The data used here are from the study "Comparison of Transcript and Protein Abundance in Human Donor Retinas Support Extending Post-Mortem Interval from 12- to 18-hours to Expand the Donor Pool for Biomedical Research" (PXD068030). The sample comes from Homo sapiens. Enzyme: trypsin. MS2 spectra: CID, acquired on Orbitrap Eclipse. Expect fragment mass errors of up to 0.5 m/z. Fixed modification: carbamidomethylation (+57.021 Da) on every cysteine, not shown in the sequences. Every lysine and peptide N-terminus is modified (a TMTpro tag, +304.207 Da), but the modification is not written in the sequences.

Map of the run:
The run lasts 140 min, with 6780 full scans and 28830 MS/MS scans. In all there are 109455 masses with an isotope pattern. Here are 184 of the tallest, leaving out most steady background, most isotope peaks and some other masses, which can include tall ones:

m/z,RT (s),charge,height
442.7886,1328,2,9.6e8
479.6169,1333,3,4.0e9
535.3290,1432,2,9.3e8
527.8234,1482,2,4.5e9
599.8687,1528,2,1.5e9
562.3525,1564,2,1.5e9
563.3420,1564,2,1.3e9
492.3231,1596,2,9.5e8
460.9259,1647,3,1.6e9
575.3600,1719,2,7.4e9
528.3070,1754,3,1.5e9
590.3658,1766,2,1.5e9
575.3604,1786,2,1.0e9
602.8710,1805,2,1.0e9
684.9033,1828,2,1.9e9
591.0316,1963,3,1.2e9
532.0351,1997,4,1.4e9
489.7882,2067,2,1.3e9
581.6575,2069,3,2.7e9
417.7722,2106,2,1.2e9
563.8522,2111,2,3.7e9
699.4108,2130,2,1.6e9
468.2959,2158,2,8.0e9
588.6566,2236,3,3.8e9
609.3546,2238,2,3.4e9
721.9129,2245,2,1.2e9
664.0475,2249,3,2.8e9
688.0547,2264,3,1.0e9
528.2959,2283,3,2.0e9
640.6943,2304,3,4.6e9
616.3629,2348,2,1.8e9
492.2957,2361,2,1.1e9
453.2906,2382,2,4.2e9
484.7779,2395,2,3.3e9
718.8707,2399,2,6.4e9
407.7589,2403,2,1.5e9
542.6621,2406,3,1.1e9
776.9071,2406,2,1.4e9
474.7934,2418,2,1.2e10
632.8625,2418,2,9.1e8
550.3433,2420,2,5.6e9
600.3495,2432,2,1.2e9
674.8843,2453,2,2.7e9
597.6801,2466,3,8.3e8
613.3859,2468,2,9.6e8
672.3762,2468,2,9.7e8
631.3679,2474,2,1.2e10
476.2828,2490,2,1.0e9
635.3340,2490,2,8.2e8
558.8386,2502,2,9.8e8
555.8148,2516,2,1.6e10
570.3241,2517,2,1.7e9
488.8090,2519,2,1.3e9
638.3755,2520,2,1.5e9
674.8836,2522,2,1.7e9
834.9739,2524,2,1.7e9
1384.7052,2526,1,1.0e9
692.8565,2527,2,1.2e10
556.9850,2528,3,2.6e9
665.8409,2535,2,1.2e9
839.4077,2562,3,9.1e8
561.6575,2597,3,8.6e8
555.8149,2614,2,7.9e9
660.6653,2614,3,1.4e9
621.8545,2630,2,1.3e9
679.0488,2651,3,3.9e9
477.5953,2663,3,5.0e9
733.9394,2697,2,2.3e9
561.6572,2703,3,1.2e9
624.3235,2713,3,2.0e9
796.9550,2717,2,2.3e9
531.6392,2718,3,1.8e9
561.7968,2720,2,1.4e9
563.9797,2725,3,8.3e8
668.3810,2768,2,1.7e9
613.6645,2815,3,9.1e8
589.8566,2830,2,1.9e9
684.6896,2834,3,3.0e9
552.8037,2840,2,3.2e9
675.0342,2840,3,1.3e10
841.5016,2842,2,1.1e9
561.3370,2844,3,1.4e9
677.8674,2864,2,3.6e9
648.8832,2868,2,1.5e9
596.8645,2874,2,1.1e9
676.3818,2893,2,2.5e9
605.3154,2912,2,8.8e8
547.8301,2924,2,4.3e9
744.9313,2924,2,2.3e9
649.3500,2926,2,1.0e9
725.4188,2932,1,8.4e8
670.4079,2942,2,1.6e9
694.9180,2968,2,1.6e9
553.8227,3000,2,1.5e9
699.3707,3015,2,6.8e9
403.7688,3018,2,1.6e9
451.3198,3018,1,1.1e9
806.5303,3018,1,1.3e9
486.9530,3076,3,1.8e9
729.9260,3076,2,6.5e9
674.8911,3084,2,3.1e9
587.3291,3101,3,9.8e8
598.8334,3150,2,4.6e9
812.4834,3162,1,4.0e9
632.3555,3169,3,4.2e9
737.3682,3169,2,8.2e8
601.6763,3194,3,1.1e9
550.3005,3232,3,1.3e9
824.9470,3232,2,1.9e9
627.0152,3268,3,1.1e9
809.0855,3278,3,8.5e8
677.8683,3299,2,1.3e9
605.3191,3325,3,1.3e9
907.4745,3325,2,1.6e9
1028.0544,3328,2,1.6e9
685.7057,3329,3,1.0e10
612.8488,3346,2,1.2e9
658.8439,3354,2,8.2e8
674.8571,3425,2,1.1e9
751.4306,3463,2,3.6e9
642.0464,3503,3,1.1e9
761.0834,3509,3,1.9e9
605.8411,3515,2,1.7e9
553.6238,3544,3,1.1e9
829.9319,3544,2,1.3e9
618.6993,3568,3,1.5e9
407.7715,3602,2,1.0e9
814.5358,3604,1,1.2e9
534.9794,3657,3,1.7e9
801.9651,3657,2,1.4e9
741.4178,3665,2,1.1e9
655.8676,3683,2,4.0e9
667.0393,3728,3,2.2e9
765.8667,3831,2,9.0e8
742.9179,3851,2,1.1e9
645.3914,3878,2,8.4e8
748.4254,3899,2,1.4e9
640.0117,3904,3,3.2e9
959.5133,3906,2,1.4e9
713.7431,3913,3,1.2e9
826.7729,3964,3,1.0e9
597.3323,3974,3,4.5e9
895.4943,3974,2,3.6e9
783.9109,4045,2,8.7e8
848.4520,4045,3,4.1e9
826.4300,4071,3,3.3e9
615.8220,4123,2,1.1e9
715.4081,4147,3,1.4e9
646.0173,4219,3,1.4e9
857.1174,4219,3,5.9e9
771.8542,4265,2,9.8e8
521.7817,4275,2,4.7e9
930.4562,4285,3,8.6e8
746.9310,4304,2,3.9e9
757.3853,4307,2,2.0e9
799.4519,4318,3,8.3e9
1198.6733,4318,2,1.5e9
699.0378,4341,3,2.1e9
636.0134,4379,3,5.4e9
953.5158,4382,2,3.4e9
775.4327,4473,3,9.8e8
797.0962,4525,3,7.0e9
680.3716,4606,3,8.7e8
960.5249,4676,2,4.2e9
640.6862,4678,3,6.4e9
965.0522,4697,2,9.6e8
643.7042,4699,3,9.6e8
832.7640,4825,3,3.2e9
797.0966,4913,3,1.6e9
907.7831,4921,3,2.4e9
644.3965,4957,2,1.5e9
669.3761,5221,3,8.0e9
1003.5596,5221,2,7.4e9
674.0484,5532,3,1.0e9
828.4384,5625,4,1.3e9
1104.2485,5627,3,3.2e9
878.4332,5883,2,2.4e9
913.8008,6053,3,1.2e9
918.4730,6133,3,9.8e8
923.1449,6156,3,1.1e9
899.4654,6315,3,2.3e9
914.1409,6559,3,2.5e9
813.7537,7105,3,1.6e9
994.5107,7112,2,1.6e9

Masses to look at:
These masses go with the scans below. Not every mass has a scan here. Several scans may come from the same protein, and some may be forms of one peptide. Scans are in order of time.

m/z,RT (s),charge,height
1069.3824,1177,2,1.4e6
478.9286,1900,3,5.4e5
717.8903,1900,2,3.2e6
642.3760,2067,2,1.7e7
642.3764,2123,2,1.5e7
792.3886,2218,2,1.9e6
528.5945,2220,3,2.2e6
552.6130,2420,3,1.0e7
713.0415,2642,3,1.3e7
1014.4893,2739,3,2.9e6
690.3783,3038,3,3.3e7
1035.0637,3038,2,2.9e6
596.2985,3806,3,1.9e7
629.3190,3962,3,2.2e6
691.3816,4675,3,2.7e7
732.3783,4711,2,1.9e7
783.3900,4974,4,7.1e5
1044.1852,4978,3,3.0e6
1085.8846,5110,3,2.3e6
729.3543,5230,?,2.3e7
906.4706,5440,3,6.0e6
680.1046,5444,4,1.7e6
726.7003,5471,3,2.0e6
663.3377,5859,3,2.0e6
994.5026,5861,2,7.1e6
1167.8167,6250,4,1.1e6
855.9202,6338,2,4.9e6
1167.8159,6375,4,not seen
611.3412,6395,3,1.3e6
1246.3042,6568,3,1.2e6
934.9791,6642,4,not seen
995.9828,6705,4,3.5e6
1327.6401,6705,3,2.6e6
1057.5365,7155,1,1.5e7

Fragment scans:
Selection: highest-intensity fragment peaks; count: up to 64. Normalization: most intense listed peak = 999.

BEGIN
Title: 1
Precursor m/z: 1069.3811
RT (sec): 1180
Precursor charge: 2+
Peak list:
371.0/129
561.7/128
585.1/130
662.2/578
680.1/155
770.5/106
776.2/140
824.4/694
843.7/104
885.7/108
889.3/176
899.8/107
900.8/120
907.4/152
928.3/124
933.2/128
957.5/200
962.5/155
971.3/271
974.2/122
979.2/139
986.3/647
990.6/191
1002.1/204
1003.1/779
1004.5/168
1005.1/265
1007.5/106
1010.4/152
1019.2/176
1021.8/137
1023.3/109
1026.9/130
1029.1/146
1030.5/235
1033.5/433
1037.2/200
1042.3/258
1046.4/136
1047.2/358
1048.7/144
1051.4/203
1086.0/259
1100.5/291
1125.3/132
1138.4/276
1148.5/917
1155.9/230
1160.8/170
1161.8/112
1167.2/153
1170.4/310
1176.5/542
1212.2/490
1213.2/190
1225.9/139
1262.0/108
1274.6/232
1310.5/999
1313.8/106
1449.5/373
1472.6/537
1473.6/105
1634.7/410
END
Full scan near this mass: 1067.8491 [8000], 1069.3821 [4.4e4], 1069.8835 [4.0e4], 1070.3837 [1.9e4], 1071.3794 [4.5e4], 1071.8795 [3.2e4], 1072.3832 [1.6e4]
First choice: unknown

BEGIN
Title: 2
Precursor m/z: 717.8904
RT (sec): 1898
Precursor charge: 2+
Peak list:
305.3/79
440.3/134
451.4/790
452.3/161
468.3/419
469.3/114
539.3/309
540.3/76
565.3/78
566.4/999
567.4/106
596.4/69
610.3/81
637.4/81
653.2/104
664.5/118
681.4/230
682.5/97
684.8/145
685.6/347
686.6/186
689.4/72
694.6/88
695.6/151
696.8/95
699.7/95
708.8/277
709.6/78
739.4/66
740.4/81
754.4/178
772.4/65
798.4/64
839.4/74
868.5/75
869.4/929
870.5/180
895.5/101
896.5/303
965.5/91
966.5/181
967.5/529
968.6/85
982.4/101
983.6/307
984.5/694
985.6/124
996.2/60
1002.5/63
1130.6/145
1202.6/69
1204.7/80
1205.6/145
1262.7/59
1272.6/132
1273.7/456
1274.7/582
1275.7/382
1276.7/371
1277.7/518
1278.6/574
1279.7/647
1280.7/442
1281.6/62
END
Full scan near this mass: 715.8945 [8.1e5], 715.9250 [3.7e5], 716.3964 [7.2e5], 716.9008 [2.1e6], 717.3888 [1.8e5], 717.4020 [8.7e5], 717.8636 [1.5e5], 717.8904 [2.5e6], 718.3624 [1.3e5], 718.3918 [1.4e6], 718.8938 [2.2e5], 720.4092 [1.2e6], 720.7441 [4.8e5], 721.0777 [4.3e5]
First choice: YAGGTN(deam)DK (confident)
Ions assigned:
451.4	y1 +K
566.4	y2 +D
681.4	y3 +N(deam)
839.4	y5 +GT
896.5	y6 +G
967.5	y7 +A
468.3	b1 +Y
539.3	b2 +A
596.4	b3 +G
653.2	b4 +G
754.4	b5 +T
869.4	b6 +N(deam)
984.5	b7 +D
664.5	y3-NH3
966.5	b7-H2O
440.3	a1
708.8	precursor-H2O++
452.3	y1 iso1
469.3	b1 iso1
540.3	b2 iso1
567.4	y2 iso1
682.5	y3 iso1
870.5	b6 iso1
968.6	y7 iso1
985.6	b7 iso1

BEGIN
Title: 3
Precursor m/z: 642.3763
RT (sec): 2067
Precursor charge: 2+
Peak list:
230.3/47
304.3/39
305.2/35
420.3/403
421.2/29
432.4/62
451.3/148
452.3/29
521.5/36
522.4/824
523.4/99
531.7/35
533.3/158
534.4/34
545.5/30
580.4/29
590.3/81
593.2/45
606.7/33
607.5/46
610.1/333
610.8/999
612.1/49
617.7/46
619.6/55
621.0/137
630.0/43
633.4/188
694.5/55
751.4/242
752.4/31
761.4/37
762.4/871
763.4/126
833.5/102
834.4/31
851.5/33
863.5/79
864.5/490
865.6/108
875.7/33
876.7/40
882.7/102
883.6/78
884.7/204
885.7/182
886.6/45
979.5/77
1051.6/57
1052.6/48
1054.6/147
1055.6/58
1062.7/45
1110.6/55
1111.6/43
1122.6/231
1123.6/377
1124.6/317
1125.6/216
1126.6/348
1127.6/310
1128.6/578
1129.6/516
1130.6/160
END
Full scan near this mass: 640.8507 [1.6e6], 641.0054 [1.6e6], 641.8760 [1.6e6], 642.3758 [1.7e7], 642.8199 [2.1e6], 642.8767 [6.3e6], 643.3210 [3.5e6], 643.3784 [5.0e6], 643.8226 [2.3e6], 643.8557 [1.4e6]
First choice: DLGGN(deam)AK (probable)
Ions assigned:
451.3	y1 +K
522.4	y2 +A
694.5	y4 +GN(deam)
751.4	y5 +G
864.5	y6 +L
420.3	b1 +D
533.3	b2 +L
590.3	b3 +G
762.4	b5 +GN(deam)
833.5	b6 +A
633.4	precursor-H2O++
421.2	b1 iso1
452.3	y1 iso1
523.4	y2 iso1
534.4	b2 iso1
752.4	y5 iso1
763.4	b5 iso1
834.4	b6 iso1
865.6	y6 iso1

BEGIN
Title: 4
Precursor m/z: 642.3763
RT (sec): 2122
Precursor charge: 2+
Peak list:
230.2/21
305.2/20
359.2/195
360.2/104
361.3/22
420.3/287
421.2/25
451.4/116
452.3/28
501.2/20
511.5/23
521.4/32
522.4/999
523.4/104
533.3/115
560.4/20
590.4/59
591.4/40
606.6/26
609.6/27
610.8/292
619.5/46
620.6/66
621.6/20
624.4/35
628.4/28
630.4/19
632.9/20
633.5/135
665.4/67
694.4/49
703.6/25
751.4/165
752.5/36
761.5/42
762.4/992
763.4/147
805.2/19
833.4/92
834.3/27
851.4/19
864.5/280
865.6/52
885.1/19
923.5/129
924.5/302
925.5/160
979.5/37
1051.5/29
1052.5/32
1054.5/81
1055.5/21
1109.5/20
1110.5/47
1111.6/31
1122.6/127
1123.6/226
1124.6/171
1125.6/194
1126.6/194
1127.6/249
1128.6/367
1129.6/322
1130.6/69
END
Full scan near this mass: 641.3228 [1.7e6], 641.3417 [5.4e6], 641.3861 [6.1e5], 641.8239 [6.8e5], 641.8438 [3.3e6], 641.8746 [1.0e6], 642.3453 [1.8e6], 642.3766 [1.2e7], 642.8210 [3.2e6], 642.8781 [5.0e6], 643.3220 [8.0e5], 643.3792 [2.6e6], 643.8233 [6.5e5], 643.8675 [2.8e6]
The same precursor as scan 3. Shared peaks include scan 3's b3, b5, b6, y1, y2, y4, y5 and y6.
First choice: DLGGN(deam)AK (confident)
Ions assigned:
451.4	y1 +K
522.4	y2 +A
694.4	y4 +GN(deam)
751.4	y5 +G
864.5	y6 +L
420.3	b1 +D
533.3	b2 +L
590.4	b3 +G
762.4	b5 +GN(deam)
833.4	b6 +A
633.5	precursor-H2O++
421.2	b1 iso1
452.3	y1 iso1
523.4	y2 iso1
752.5	y5 iso1
763.4	b5 iso1
834.3	b6 iso1
865.6	y6 iso1

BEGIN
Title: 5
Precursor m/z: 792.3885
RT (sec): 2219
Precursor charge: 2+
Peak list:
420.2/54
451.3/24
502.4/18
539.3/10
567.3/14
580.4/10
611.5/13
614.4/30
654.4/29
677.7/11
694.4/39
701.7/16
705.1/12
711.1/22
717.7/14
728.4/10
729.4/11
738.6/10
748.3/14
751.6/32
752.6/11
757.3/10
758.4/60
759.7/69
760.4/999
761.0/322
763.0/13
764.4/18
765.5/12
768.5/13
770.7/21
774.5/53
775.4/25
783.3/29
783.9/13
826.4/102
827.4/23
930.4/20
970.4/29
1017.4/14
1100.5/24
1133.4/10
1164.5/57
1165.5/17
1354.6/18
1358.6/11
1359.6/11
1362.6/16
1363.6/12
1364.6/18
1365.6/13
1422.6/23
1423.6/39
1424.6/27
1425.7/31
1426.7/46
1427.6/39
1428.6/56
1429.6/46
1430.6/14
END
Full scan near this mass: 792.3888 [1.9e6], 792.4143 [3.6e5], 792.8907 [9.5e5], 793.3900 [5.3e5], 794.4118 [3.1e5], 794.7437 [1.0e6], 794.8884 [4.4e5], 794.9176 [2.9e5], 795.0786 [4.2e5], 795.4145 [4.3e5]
First choice: DFSGDM(ox)CK (probable)
Ions assigned:
451.3	y1 +K
758.4	y3 +M(ox)C
930.4	y5 +GD
1164.5	y7 +FS
420.2	b1 +D
654.4	b3 +FS
826.4	b5 +GD
694.4	b4-NH3
827.4	b5 iso1
1165.5	y7 iso1

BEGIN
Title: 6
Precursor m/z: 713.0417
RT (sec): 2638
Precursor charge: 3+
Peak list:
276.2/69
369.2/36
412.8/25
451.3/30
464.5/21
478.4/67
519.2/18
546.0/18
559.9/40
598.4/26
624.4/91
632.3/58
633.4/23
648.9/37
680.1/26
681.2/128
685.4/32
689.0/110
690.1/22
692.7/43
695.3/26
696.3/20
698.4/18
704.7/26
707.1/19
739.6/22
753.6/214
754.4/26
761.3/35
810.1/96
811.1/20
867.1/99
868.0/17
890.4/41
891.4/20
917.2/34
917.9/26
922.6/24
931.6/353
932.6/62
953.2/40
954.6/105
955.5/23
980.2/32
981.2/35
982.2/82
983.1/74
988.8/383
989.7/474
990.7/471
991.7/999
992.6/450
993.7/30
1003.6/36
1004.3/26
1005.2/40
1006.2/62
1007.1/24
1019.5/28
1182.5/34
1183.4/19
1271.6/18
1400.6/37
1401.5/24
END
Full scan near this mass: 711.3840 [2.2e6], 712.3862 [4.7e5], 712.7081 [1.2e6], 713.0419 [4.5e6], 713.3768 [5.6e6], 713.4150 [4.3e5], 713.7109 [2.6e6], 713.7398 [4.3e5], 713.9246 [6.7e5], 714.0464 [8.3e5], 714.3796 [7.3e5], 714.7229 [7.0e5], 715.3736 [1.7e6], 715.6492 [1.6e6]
First choice: KSMYEEEINETR (confident)
Ions assigned:
276.2	y2 +TR
519.2	y4 +NE
632.3	y5 +I
761.3	y6 +E
890.4	y7 +E
1019.5	y8 +E
1182.5	y9 +Y
1400.6	y11 +SM
412.8	b2++ +KS
478.4	b3++ +M
559.9	b4++ +Y
624.4	b5++ +E
689.0	b6++ +E
753.6	b7++ +E
810.1	b8++ +I
867.1	b9++ +N
931.6	b10++ +E
982.2	b11++ +T
633.4	y5 iso1
891.4	y7 iso1
1183.4	y9 iso1
1401.5	y11 iso1

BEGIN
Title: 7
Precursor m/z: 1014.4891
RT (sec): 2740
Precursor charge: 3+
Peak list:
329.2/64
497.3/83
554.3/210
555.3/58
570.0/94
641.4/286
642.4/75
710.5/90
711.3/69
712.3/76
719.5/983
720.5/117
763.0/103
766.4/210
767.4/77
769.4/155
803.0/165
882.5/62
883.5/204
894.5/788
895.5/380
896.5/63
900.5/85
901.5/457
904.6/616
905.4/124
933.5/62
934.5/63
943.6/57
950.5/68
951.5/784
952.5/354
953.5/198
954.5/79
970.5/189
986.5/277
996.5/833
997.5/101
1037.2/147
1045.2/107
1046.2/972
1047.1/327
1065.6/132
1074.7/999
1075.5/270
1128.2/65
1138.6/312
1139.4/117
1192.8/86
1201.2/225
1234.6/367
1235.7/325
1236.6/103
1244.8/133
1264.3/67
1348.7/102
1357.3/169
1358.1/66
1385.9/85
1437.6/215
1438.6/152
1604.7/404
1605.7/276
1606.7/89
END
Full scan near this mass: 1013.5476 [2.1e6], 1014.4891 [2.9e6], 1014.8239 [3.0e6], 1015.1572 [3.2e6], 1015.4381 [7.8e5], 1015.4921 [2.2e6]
First choice: GFSGLQGP(ox)P(ox)GP(ox)P(ox)GSP(ox)GEQGPSGASGPAGPR (unlikely)
Ions assigned:
329.2	y3 +GPR
497.3	y5 +PA
554.3	y6 +G
641.4	y7 +S
712.3	y8 +A
769.4	y9 +G
953.5	y11 +PS
1138.6	y13 +QG
570.0	y13++
1437.6	y16 +P(ox)GE
719.5	y16++
763.0	y17++ +S
904.6	y20++ +P(ox)P(ox)G
1046.2	y23++ +P(ox)P(ox)G
1074.7	y24++ +G
766.4	b5
894.5	b6 +Q
951.5	b7 +G
1234.6	b10 +P(ox)P(ox)G
1604.7	b14
803.0	b14++
1045.2	b19++
1201.2	b23++
1244.8	b24++ +S
1357.3	b27++ +GPA
1385.9	b28++ +G
710.5	y16-H2O++
1037.2	y23-H2O++
1065.6	y24-H2O++
933.5	b7-H2O
934.5	b7-NH3
943.6	b17-H2O++
1128.2	b21-H2O++
1264.3	b25-H2O++
555.3	y6 iso1
642.4	y7 iso1
767.4	b5 iso1
895.5	b6 iso1
954.5	y11 iso1
1139.4	y13 iso1
1235.7	b10 iso1
1438.6	y16 iso1
1605.7	b14 iso1

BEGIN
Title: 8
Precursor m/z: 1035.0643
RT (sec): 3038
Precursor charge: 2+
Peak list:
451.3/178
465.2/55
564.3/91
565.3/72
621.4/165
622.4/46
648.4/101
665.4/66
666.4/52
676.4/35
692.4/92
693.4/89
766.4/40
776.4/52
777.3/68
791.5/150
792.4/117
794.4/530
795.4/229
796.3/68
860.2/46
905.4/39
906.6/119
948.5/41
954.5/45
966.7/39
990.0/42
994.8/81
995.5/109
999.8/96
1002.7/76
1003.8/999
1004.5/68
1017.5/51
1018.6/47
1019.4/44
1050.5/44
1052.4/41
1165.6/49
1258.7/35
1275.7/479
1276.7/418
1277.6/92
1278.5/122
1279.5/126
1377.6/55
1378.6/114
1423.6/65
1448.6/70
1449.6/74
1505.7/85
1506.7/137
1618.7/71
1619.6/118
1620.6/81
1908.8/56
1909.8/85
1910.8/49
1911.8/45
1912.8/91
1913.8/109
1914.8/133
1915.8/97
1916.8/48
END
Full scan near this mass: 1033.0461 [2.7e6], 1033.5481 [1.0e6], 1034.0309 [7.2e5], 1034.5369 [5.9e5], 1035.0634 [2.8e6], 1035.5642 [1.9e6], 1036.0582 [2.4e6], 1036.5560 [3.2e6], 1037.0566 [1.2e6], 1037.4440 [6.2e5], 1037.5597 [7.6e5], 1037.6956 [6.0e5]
First choice: CVTEPGAGSDVAGIK (confident)
Ions assigned:
451.3	y1 +K
621.4	y3 +GI
692.4	y4 +A
791.5	y5 +V
906.6	y6 +D
1050.5	y8 +GS
1275.7	y11 +PGA
465.2	b1 +C
665.4	b3 +VT
794.4	b4 +E
948.5	b6 +PG
1278.5	b10
1377.6	b11 +V
1448.6	b12 +A
1505.7	b13 +G
1618.7	b14 +I
1258.7	y11-NH3
648.4	b3-NH3
776.4	b4-H2O
777.3	b4-NH3
766.4	a4
564.3	b2 or y2
622.4	y3 iso1
795.4	b4 iso1
1276.7	y11 iso1
1449.6	b12 iso1

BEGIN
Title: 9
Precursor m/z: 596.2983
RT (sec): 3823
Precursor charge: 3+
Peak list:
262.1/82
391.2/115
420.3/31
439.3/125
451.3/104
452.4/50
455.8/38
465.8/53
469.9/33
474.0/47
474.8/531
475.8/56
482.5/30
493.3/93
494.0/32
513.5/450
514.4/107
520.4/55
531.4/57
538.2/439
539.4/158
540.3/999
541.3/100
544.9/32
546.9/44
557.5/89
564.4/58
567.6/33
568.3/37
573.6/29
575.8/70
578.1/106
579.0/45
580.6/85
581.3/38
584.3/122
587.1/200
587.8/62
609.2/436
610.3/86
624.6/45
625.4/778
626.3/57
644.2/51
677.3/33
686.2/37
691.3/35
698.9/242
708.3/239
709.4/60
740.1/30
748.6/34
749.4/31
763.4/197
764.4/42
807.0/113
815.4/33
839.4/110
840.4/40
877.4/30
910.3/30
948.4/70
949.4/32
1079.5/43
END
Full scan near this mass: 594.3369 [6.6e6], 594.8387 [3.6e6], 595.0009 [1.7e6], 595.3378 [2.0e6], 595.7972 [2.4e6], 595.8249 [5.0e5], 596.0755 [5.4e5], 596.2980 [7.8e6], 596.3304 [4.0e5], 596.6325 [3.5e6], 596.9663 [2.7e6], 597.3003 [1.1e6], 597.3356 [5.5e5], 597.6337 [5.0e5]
First choice: GMPTGEAMVAFESR (confident)
Ions assigned:
262.1	y2 +SR
391.2	y3 +E
538.2	y4 +F
609.2	y5 +A
708.3	y6 +V
839.4	y7 +M
420.3	y7++
910.3	y8 +A
455.8	y8++
493.3	b2 +GM
877.4	b6
439.3	b6++
948.4	b7 +A
474.8	b7++
1079.5	b8 +M
540.3	b8++
625.4	b10++ +VA
698.9	b11++ +F
763.4	b12++ +E
807.0	b13++ +S
539.4	y4 iso1
610.3	y5 iso1
709.4	y6 iso1
840.4	y7 iso1
949.4	b7 iso1

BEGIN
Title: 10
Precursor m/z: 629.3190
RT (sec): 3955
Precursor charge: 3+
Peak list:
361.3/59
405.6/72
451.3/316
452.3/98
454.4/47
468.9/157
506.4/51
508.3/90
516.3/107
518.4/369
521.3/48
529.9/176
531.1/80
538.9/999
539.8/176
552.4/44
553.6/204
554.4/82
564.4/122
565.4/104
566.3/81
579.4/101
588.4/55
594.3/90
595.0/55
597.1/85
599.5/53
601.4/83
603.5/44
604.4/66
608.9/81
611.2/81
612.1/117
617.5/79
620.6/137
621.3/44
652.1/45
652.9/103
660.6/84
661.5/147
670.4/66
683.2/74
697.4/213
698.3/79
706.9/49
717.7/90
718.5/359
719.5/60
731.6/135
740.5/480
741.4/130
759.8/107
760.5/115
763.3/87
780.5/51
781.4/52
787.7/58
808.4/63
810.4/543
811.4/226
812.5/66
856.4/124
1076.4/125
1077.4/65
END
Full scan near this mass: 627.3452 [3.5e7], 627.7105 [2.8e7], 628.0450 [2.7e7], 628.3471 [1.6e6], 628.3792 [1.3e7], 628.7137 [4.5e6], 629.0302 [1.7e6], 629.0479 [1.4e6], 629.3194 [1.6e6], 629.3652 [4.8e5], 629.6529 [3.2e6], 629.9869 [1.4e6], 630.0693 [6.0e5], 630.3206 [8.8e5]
First choice: NYDIPAEM(ox)TGLWR (probable)
Ions assigned:
361.3	y2 +WR
1076.4	y9
538.9	y9++
652.9	y11++ +DI
697.4	b3 +NYD
810.4	b4 +I
706.9	b10++
763.3	b11++ +L
856.4	b12++ +W
529.9	y9-H2O++
698.3	b3 iso1
811.4	b4 iso1
1077.4	y9 iso1

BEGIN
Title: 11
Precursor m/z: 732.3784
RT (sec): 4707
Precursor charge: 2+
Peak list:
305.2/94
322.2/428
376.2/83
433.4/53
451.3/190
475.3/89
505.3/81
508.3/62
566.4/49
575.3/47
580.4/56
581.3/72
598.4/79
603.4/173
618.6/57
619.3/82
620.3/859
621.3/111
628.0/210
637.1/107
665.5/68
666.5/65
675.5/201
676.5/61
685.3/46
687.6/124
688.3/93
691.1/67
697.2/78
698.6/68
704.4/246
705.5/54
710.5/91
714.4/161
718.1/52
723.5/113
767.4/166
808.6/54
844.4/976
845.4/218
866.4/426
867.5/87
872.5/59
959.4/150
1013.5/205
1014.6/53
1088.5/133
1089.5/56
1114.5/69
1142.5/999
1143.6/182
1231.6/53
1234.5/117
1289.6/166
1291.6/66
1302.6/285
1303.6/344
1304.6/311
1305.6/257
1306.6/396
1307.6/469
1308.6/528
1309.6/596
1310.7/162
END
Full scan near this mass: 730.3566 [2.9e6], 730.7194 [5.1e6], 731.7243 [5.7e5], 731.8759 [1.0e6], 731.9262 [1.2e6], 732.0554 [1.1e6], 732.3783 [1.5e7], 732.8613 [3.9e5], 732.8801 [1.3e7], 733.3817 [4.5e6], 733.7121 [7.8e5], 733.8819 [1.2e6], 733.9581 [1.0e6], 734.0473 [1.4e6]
First choice: AEDFVFEFR (confident)
Ions assigned:
322.2	y2 +FR
451.3	y3 +E
598.4	y4 +F
697.2	y5 +V
844.4	y6 +F
959.4	y7 +D
1088.5	y8 +E
376.2	b1 +A
505.3	b2 +E
620.3	b3 +D
767.4	b4 +F
866.4	b5 +V
1013.5	b6 +F
1142.5	b7 +E
1289.6	b8 +F
305.2	y2-NH3
580.4	y4-H2O
581.3	y4-NH3
1114.5	a7
723.5	precursor-H2O++
621.3	b3 iso1
845.4	y6 iso1
867.5	b5 iso1
1014.6	b6 iso1
1089.5	y8 iso1
1143.6	b7 iso1

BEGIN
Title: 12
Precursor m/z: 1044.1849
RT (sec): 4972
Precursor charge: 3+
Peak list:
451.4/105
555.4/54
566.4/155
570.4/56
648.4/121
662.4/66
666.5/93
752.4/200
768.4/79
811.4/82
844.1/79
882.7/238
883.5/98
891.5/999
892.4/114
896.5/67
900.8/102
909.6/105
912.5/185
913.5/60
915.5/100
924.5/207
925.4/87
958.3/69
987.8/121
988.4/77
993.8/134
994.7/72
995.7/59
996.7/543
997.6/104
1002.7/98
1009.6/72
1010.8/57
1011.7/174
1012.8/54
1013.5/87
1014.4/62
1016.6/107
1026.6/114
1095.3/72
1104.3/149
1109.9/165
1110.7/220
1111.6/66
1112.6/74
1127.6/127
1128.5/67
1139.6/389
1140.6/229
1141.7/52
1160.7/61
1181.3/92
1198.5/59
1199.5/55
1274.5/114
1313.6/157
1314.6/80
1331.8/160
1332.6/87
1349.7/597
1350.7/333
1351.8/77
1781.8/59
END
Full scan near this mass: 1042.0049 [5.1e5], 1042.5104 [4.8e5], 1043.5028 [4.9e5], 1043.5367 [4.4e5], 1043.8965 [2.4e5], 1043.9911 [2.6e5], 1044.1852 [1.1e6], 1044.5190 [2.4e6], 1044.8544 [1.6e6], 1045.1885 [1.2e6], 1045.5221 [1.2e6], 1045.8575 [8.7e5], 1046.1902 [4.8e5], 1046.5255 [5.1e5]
First choice: LDDYLNTPLPEEIDANTCGEDK (confident)
Ions assigned:
451.4	y1 +K
566.4	y2 +D
752.4	y4 +GE
912.5	y5 +C
1013.5	y6 +T
1127.6	y7 +N
1198.5	y8 +A
1313.6	y9 +D
1781.8	y13
891.5	y13++
996.7	y15++ +PL
1104.3	y17++ +NT
1160.7	y18++ +L
648.4	b3 +LDD
811.4	b4 +Y
924.5	b5 +L
1139.6	b7 +NT
570.4	b7++
1349.7	b9 +PL
909.6	b13++
1002.7	b15++ +DA
844.1	b12-H2O++
900.8	b13-H2O++
993.8	b15-H2O++
1181.3	b18-H2O++
896.5	a5
1331.8	b21-H2O++ or b9-H2O
913.5	y5 iso1
925.4	b5 iso1
1014.4	y6 iso1
1128.5	y7 iso1
1140.6	b7 iso1
1199.5	y8 iso1
1314.6	y9 iso1
1350.7	b9 iso1

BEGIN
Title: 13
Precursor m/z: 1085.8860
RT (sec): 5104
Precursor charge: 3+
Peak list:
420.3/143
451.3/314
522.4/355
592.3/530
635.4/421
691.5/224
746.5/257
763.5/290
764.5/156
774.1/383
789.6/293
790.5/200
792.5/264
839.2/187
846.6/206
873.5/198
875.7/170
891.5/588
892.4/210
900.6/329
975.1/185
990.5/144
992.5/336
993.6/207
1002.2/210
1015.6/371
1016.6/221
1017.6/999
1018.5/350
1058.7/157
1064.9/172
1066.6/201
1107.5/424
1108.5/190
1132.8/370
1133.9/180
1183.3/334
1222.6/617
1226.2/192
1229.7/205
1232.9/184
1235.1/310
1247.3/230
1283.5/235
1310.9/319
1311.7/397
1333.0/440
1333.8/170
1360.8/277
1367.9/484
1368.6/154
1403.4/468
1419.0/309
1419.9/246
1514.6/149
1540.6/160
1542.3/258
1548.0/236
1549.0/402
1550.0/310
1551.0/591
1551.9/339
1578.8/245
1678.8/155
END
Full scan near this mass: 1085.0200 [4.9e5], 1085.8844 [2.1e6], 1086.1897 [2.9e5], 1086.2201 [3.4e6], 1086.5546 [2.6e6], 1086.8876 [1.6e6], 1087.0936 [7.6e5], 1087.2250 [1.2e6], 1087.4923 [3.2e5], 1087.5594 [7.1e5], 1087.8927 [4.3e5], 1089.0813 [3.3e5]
First choice: DGDVTVTN(deam)DGATILSMMDVDHQIAK (probable)
Ions assigned:
451.3	y1 +K
522.4	y2 +A
635.4	y3 +I
763.5	y4 +Q
900.6	y5 +H
1015.6	y6 +D
1229.7	y8 +DV
1360.8	y9 +M
1578.8	y11 +SM
846.6	y12++ +L
1017.6	y16++
1132.8	y18++ +N(deam)D
1183.3	y19++ +T
1232.9	y20++ +V
1283.5	y21++ +T
1333.0	y22++ +V
1419.0	y24++ +GD
420.3	b1 +D
592.3	b3 +GD
691.5	b4 +V
792.5	b5 +T
891.5	b6 +V
992.5	b7 +T
1107.5	b8 +N(deam)
1222.6	b9 +D
1247.3	b21++
1310.9	b22++ +Q
1367.9	b23++ +I
1403.4	b24++ +A
873.5	b6-H2O
774.1	b13-H2O++
746.5	y4-NH3 or y10++
892.4	b6 iso1
993.6	b7 iso1
1016.6	y6 iso1
1108.5	b8 iso1

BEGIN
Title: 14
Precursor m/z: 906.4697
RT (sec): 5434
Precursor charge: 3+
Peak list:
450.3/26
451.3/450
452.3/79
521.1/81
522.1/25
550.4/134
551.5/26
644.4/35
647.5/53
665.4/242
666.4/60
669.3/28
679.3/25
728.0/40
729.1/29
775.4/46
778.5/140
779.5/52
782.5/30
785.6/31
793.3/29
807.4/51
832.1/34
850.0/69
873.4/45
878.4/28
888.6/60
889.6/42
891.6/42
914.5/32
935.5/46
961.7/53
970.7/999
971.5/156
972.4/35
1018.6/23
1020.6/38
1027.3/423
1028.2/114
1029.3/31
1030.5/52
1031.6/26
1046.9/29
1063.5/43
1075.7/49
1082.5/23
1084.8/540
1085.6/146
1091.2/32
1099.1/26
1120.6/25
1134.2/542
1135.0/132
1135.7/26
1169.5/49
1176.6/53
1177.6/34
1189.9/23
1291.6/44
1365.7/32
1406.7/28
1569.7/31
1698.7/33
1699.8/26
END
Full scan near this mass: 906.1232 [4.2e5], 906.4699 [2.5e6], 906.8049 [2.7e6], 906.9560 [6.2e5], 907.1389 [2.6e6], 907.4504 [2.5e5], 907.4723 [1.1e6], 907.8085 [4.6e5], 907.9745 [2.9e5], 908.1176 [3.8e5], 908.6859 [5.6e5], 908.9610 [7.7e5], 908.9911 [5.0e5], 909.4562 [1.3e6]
First choice: DQMQQQLN(deam)DYEQLLDVK (probable)
Ions assigned:
451.3	y1 +K
550.4	y2 +V
665.4	y3 +D
778.5	y4 +L
891.6	y5 +L
679.3	b3 +DQM
807.4	b4 +Q
935.5	b5 +Q
1063.5	b6 +Q
1176.6	b7 +L
1291.6	b8 +N(deam)
1406.7	b9 +D
1569.7	b10 +Y
1698.7	b11 +E
850.0	b11++
970.7	b13++ +QL
1027.3	b14++ +L
1084.8	b15++ +D
1134.2	b16++ +V
452.3	y1 iso1
551.5	y2 iso1
666.4	y3 iso1
779.5	y4 iso1
1177.6	b7 iso1
1699.8	b11 iso1

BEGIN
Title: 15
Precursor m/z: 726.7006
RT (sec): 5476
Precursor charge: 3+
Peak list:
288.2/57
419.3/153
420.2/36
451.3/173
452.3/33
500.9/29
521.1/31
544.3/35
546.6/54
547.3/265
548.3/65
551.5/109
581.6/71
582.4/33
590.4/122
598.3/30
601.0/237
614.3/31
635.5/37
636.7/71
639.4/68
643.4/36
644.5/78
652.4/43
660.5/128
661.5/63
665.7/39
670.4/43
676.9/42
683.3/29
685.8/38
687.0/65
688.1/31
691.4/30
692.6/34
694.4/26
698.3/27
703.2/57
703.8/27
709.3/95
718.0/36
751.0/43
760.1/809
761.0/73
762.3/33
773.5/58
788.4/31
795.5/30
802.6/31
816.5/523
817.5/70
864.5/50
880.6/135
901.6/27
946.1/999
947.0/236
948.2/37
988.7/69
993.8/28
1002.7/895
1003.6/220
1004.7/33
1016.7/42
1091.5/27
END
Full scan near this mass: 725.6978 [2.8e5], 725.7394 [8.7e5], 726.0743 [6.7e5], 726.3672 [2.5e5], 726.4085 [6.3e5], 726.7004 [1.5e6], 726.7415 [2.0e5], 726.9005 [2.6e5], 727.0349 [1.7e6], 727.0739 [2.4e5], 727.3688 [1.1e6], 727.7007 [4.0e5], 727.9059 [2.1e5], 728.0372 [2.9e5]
First choice: GDLPDCEADQLLQMIR (probable)
Ions assigned:
288.2	y2 +IR
419.3	y3 +M
547.3	y4 +Q
660.5	y5 +L
773.5	y6 +L
901.6	y7 +Q
451.3	y7++
1016.7	y8 +D
544.3	y9++ +A
590.4	b3 +GDL
802.6	b5 +PD
1091.5	b7 +CE
760.1	b11++
816.5	b12++ +L
880.6	b13++ +Q
946.1	b14++ +M
1002.7	b15++ +I
643.4	y5-NH3
420.2	y3 iso1
548.3	y4 iso1
661.5	y5 iso1

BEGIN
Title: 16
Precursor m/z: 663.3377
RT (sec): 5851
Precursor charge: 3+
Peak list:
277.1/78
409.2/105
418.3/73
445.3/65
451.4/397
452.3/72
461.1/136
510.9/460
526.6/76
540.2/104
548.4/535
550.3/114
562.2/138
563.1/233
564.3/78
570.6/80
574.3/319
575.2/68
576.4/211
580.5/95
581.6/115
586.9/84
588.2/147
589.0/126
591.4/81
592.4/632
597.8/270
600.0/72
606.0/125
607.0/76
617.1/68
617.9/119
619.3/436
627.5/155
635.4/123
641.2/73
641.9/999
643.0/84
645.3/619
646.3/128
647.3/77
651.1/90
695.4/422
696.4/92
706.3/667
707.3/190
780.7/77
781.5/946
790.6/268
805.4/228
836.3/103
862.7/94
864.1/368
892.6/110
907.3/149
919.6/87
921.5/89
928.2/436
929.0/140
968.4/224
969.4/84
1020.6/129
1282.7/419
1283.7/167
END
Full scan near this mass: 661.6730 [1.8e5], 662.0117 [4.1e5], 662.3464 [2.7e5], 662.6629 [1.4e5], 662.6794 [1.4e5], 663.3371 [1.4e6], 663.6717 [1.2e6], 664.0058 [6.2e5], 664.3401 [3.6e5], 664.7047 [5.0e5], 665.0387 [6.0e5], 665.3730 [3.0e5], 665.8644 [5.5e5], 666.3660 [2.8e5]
First choice: DQFPEVYVPTVFEN (confident)
Ions assigned:
409.2	y3 +FEN
706.3	y6 +PTV
805.4	y7 +V
968.4	y8 +Y
548.4	b2 +DQ
695.4	b3 +F
921.5	b5 +PE
1020.6	b6 +V
510.9	b6++
592.4	b7++ +Y
1282.7	b8 +V
641.9	b8++
790.6	b11++ +PTV
864.1	b12++ +F
781.5	b11-H2O++
919.6	b13-H2O++
696.4	b3 iso1
707.3	y6 iso1
969.4	y8 iso1
1283.7	b8 iso1

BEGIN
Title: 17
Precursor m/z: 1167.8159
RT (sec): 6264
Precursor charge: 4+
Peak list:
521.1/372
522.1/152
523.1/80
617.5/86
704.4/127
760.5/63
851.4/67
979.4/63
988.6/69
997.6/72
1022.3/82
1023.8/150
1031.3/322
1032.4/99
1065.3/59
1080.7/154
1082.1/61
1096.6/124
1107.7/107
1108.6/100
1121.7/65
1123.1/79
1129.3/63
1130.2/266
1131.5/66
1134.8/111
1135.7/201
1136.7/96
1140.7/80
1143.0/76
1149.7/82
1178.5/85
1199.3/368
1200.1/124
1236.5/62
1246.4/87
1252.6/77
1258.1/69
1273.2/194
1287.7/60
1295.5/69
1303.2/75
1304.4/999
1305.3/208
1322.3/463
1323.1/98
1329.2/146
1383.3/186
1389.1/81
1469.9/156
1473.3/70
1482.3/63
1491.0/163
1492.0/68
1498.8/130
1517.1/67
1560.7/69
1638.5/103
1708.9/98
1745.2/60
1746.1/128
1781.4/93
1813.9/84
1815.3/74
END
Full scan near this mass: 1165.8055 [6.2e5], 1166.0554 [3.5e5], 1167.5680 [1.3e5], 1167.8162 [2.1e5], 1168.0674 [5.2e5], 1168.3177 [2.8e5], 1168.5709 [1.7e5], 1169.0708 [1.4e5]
First choice: EAAYN(deam)AITLPEEFHDFDQPLPDLDDIDVAQQFSLNQSR isolated at M+1 (probable)
Ions assigned:
617.5	y5
704.4	y6 +S
851.4	y7 +F
979.4	y8 +Q
1107.7	y9 +Q
1178.5	y10 +A
1031.3	y18++
1389.1	y24++
1815.3	y31++
1252.6	b9
1199.3	b18++
1304.4	b20++ +PL
1638.5	b26++
1121.7	b8-H2O

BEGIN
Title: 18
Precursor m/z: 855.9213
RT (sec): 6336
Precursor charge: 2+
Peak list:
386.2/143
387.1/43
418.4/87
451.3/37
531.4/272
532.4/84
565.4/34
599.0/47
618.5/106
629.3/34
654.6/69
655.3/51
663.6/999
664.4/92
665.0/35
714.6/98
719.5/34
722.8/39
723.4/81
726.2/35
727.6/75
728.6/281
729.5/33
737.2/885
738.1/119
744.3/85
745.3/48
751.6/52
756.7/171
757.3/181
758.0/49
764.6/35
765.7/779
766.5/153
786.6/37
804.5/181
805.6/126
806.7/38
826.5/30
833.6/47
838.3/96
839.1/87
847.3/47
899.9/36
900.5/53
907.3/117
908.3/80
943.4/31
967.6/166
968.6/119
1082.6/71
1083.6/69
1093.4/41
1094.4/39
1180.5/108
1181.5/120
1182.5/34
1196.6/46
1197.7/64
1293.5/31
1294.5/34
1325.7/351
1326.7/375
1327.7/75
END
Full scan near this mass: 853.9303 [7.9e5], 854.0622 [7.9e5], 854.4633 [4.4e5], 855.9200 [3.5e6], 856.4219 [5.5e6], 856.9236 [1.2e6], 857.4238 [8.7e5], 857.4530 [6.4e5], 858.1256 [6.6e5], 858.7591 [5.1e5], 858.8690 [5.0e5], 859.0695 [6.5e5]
First choice: no confident match

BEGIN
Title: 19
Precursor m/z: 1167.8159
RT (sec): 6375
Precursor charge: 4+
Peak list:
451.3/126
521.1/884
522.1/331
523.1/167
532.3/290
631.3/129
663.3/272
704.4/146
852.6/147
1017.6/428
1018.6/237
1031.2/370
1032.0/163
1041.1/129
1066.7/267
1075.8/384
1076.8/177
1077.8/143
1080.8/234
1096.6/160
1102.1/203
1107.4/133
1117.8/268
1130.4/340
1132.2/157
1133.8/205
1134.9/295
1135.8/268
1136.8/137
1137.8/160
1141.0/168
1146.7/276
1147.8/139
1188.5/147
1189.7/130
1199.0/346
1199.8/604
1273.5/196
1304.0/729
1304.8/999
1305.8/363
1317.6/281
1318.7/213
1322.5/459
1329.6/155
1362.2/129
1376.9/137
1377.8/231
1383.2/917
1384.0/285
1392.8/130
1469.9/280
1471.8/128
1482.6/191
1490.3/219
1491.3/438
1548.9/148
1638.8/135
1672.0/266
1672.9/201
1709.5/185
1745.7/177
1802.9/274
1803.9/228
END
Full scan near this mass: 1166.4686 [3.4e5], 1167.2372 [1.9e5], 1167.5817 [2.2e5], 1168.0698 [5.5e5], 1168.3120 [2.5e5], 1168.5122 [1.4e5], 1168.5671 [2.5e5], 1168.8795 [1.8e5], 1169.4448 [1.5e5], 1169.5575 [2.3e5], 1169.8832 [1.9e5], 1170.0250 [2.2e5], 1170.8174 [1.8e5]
First choice: not identified

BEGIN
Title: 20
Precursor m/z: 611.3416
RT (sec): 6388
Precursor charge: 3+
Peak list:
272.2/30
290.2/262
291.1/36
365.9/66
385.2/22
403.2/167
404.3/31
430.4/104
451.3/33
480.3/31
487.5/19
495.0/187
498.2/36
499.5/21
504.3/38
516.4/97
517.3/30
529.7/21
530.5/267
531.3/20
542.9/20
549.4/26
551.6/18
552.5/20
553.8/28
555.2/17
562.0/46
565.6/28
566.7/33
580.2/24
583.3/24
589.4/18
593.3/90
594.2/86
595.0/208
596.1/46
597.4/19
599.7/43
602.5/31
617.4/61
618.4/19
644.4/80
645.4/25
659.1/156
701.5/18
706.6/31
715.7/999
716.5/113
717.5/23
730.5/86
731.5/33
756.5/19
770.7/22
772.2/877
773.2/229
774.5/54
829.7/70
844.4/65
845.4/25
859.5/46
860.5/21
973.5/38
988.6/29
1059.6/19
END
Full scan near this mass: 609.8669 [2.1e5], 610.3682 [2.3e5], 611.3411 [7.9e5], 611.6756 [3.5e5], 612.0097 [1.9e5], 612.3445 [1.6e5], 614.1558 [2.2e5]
First choice: AGALLEEAEQLLDR (confident)
Ions assigned:
290.2	y2 +DR
403.2	y3 +L
516.4	y4 +L
644.4	y5 +Q
844.4	y7 +AE
973.5	y8 +E
504.3	b3 +AGA
617.4	b4 +L
730.5	b5 +L
859.5	b6 +E
430.4	b6++
988.6	b7 +E
495.0	b7++
1059.6	b8 +A
530.5	b8++
595.0	b9++ +E
659.1	b10++ +Q
715.7	b11++ +L
772.2	b12++ +L
272.2	y2-H2O
385.2	y3-H2O
404.3	y3 iso1
517.3	y4 iso1
618.4	b4 iso1
645.4	y5 iso1
731.5	b5 iso1
845.4	y7 iso1
860.5	b6 iso1

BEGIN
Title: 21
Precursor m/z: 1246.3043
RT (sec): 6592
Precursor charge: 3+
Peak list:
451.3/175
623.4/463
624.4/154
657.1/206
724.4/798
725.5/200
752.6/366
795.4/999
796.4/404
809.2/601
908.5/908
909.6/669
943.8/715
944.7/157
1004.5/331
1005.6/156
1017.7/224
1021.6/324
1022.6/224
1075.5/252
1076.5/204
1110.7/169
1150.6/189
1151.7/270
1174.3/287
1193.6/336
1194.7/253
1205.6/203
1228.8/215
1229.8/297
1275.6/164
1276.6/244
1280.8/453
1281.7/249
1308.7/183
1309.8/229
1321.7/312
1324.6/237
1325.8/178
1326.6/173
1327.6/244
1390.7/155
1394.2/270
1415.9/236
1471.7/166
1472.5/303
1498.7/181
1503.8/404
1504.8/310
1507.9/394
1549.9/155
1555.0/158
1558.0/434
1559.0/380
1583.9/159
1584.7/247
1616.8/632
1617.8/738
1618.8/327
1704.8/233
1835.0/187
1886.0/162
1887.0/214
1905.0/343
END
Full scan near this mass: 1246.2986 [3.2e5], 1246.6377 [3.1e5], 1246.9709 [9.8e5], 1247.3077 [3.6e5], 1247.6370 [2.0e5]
First choice: GAIDEDVAEADIISTVEFNYSGDLLATGDK (confident)
Ions assigned:
451.3	y1 +K
623.4	y3 +GD
724.4	y4 +T
795.4	y5 +A
908.5	y6 +L
1021.6	y7 +L
1193.6	y9 +GD
1280.8	y10 +S
1704.8	y13 +FNY
1017.7	y16++ +TVE
1174.3	y19++ +IIS
1004.5	b7
1075.5	b8 +A
1275.6	b10 +EA
1390.7	b11 +D
1503.8	b12 +I
752.6	b12++
1616.8	b13 +I
1471.7	b25++
1558.0	b27++ +AT
1886.0	b16-H2O
943.8	b16-H2O++
1498.7	b26-H2O++ or b26-NH3++
624.4	y3 iso1
725.5	y4 iso1
796.4	y5 iso1
909.6	y6 iso1
1005.6	b7 iso1
1022.6	y7 iso1
1076.5	b8 iso1
1194.7	y9 iso1
1281.7	y10 iso1
1504.8	b12 iso1
1617.8	b13 iso1
1887.0	b16-H2O iso1

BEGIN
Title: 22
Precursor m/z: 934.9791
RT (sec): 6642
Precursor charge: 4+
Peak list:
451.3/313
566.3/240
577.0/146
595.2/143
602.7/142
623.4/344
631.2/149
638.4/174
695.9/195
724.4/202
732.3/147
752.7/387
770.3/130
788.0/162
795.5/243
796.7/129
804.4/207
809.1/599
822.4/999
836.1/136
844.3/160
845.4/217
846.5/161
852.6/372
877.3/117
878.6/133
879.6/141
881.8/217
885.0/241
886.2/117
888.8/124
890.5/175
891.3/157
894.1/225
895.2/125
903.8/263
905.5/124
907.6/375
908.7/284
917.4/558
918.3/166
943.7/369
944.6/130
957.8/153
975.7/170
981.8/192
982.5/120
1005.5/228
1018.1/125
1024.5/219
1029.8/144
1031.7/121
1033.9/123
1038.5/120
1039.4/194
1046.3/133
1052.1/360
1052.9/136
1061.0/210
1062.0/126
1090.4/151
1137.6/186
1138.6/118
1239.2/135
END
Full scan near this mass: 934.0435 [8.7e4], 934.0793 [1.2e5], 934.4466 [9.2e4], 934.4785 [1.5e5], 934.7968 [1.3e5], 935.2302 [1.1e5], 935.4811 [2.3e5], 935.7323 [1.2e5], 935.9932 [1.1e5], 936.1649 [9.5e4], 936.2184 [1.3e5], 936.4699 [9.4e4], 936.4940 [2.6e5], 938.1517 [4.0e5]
Same neutral mass as scan 21, at another charge. Recurring here: scan 21's y1, y3, y4 and y5.
First choice: GAIDEDVAEADIISTVEFNYSGDLLATGDK (probable)
Ions assigned:
451.3	y1 +K
566.3	y2 +D
623.4	y3 +G
724.4	y4 +T
795.5	y5 +A
1061.0	y17++
905.5	b6
809.1	b13++
852.6	b14++ +S
890.5	y6-H2O
1052.1	y17-H2O++
894.1	b15-H2O++
943.7	b16-H2O++
796.7	y5 iso1

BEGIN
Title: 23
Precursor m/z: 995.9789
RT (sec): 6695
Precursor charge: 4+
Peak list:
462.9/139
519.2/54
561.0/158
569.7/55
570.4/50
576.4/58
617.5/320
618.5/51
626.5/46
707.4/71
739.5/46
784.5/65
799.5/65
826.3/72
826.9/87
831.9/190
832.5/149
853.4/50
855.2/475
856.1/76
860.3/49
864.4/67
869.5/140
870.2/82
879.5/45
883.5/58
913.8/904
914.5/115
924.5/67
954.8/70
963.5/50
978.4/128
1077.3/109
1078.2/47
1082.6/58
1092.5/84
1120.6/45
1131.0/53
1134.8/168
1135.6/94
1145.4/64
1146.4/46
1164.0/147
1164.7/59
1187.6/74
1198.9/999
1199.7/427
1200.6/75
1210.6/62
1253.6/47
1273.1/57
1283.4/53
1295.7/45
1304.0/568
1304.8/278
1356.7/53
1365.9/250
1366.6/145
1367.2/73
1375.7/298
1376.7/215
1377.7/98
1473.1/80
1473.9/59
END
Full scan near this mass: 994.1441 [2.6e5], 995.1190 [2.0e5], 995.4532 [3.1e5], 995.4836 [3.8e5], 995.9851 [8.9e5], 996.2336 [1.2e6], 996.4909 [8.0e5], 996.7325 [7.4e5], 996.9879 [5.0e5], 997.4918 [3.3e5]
First choice: EAAYNAITLPEEFHDFDQPLPDLDDIDVAQQF (probable)
Ions assigned:
707.4	y6
1375.7	y12
1365.9	y23++
576.4	b3 +EAA
739.5	b4 +Y
853.4	b5 +N
924.5	b6 +A
462.9	b6++
1077.3	b16++
1134.8	b17++ +D
1198.9	b18++ +Q
1304.0	b20++ +PL
1120.6	b8-H2O
1376.7	y12 iso1

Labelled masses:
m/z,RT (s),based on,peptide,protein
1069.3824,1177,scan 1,unassigned,-
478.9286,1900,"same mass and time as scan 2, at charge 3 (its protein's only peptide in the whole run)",YAGGTN(deam)DK,HEBP1 (rests on one peptide)
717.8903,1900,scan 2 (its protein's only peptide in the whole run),YAGGTN(deam)DK,HEBP1 (rests on one peptide)
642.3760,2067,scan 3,DLGGN(deam)AK,IDH3A
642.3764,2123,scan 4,DLGGN(deam)AK,IDH3A
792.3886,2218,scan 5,DFSGDM(ox)CK,UBTF
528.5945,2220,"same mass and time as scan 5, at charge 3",DFSGDM(ox)CK,UBTF
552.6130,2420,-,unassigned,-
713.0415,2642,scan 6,KSMYEEEINETR,LMNB1
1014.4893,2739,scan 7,GFSGLQGP(ox)P(ox)GP(ox)P(ox)GSP(ox)GEQGPSGASGPAGPR (only a guess),"COL1A1, if the peptide is right"
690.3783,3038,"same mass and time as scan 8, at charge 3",CVTEPGAGSDVAGIK,ACADM
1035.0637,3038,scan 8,CVTEPGAGSDVAGIK,ACADM
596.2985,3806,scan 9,GMPTGEAMVAFESR,RBM12
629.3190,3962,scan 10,NYDIPAEM(ox)TGLWR,CLIC5
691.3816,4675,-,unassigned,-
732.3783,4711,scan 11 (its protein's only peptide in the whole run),AEDFVFEFR,FSCN2 (rests on one peptide)
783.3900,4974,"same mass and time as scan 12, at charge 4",LDDYLNTPLPEEIDANTCGEDK,CLIC5
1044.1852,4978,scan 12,LDDYLNTPLPEEIDANTCGEDK,CLIC5
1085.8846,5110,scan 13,DGDVTVTN(deam)DGATILSMMDVDHQIAK,CCT5
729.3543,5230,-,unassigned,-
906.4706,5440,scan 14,DQMQQQLN(deam)DYEQLLDVK,LMNB1
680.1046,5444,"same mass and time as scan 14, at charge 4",DQMQQQLN(deam)DYEQLLDVK,LMNB1
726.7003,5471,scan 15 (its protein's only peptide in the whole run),GDLPDCEADQLLQMIR,ATXN3 (rests on one peptide)
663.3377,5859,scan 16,DQFPEVYVPTVFEN,RHOA (or a close relative)
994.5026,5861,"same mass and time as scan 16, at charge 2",DQFPEVYVPTVFEN,RHOA (or a close relative)
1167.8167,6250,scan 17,EAAYN(deam)AITLPEEFHDFDQPLPDLDDIDVAQQFSLNQSR isolated at M+1,RAD21
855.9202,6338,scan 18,unassigned,-
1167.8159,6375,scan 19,unassigned,-
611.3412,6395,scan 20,AGALLEEAEQLLDR,CCT5
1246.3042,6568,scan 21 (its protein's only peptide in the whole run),GAIDEDVAEADIISTVEFNYSGDLLATGDK,PPP2R2D (rests on one peptide)
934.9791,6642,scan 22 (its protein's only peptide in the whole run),GAIDEDVAEADIISTVEFNYSGDLLATGDK,PPP2R2D (rests on one peptide)
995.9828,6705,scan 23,EAAYNAITLPEEFHDFDQPLPDLDDIDVAQQF,RAD21
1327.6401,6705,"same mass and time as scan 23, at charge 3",EAAYNAITLPEEFHDFDQPLPDLDDIDVAQQF,RAD21
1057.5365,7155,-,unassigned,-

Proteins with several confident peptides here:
- Scans 6 and 14: 2 peptides of Lamin-B1 (LMNB1, P20700). These scans cover residues 209-220 and 351-367 of its 586 residues.
- Scans 10 and 12: 2 peptides of Chloride intracellular channel protein 5 (CLIC5, Q9NZA1). These scans cover residues 307-328 and 363-375 of its 410 residues.
- Scans 13 and 20: 2 peptides of T-complex protein 1 subunit epsilon (CCT5, P48643). These scans cover residues 65-89 and 113-126 of its 541 residues.
- Scans 17 and 23: 2 peptides of Double-strand-break repair protein rad21 homolog (RAD21, O60216). These scans cover residues 102-139 of its 631 residues.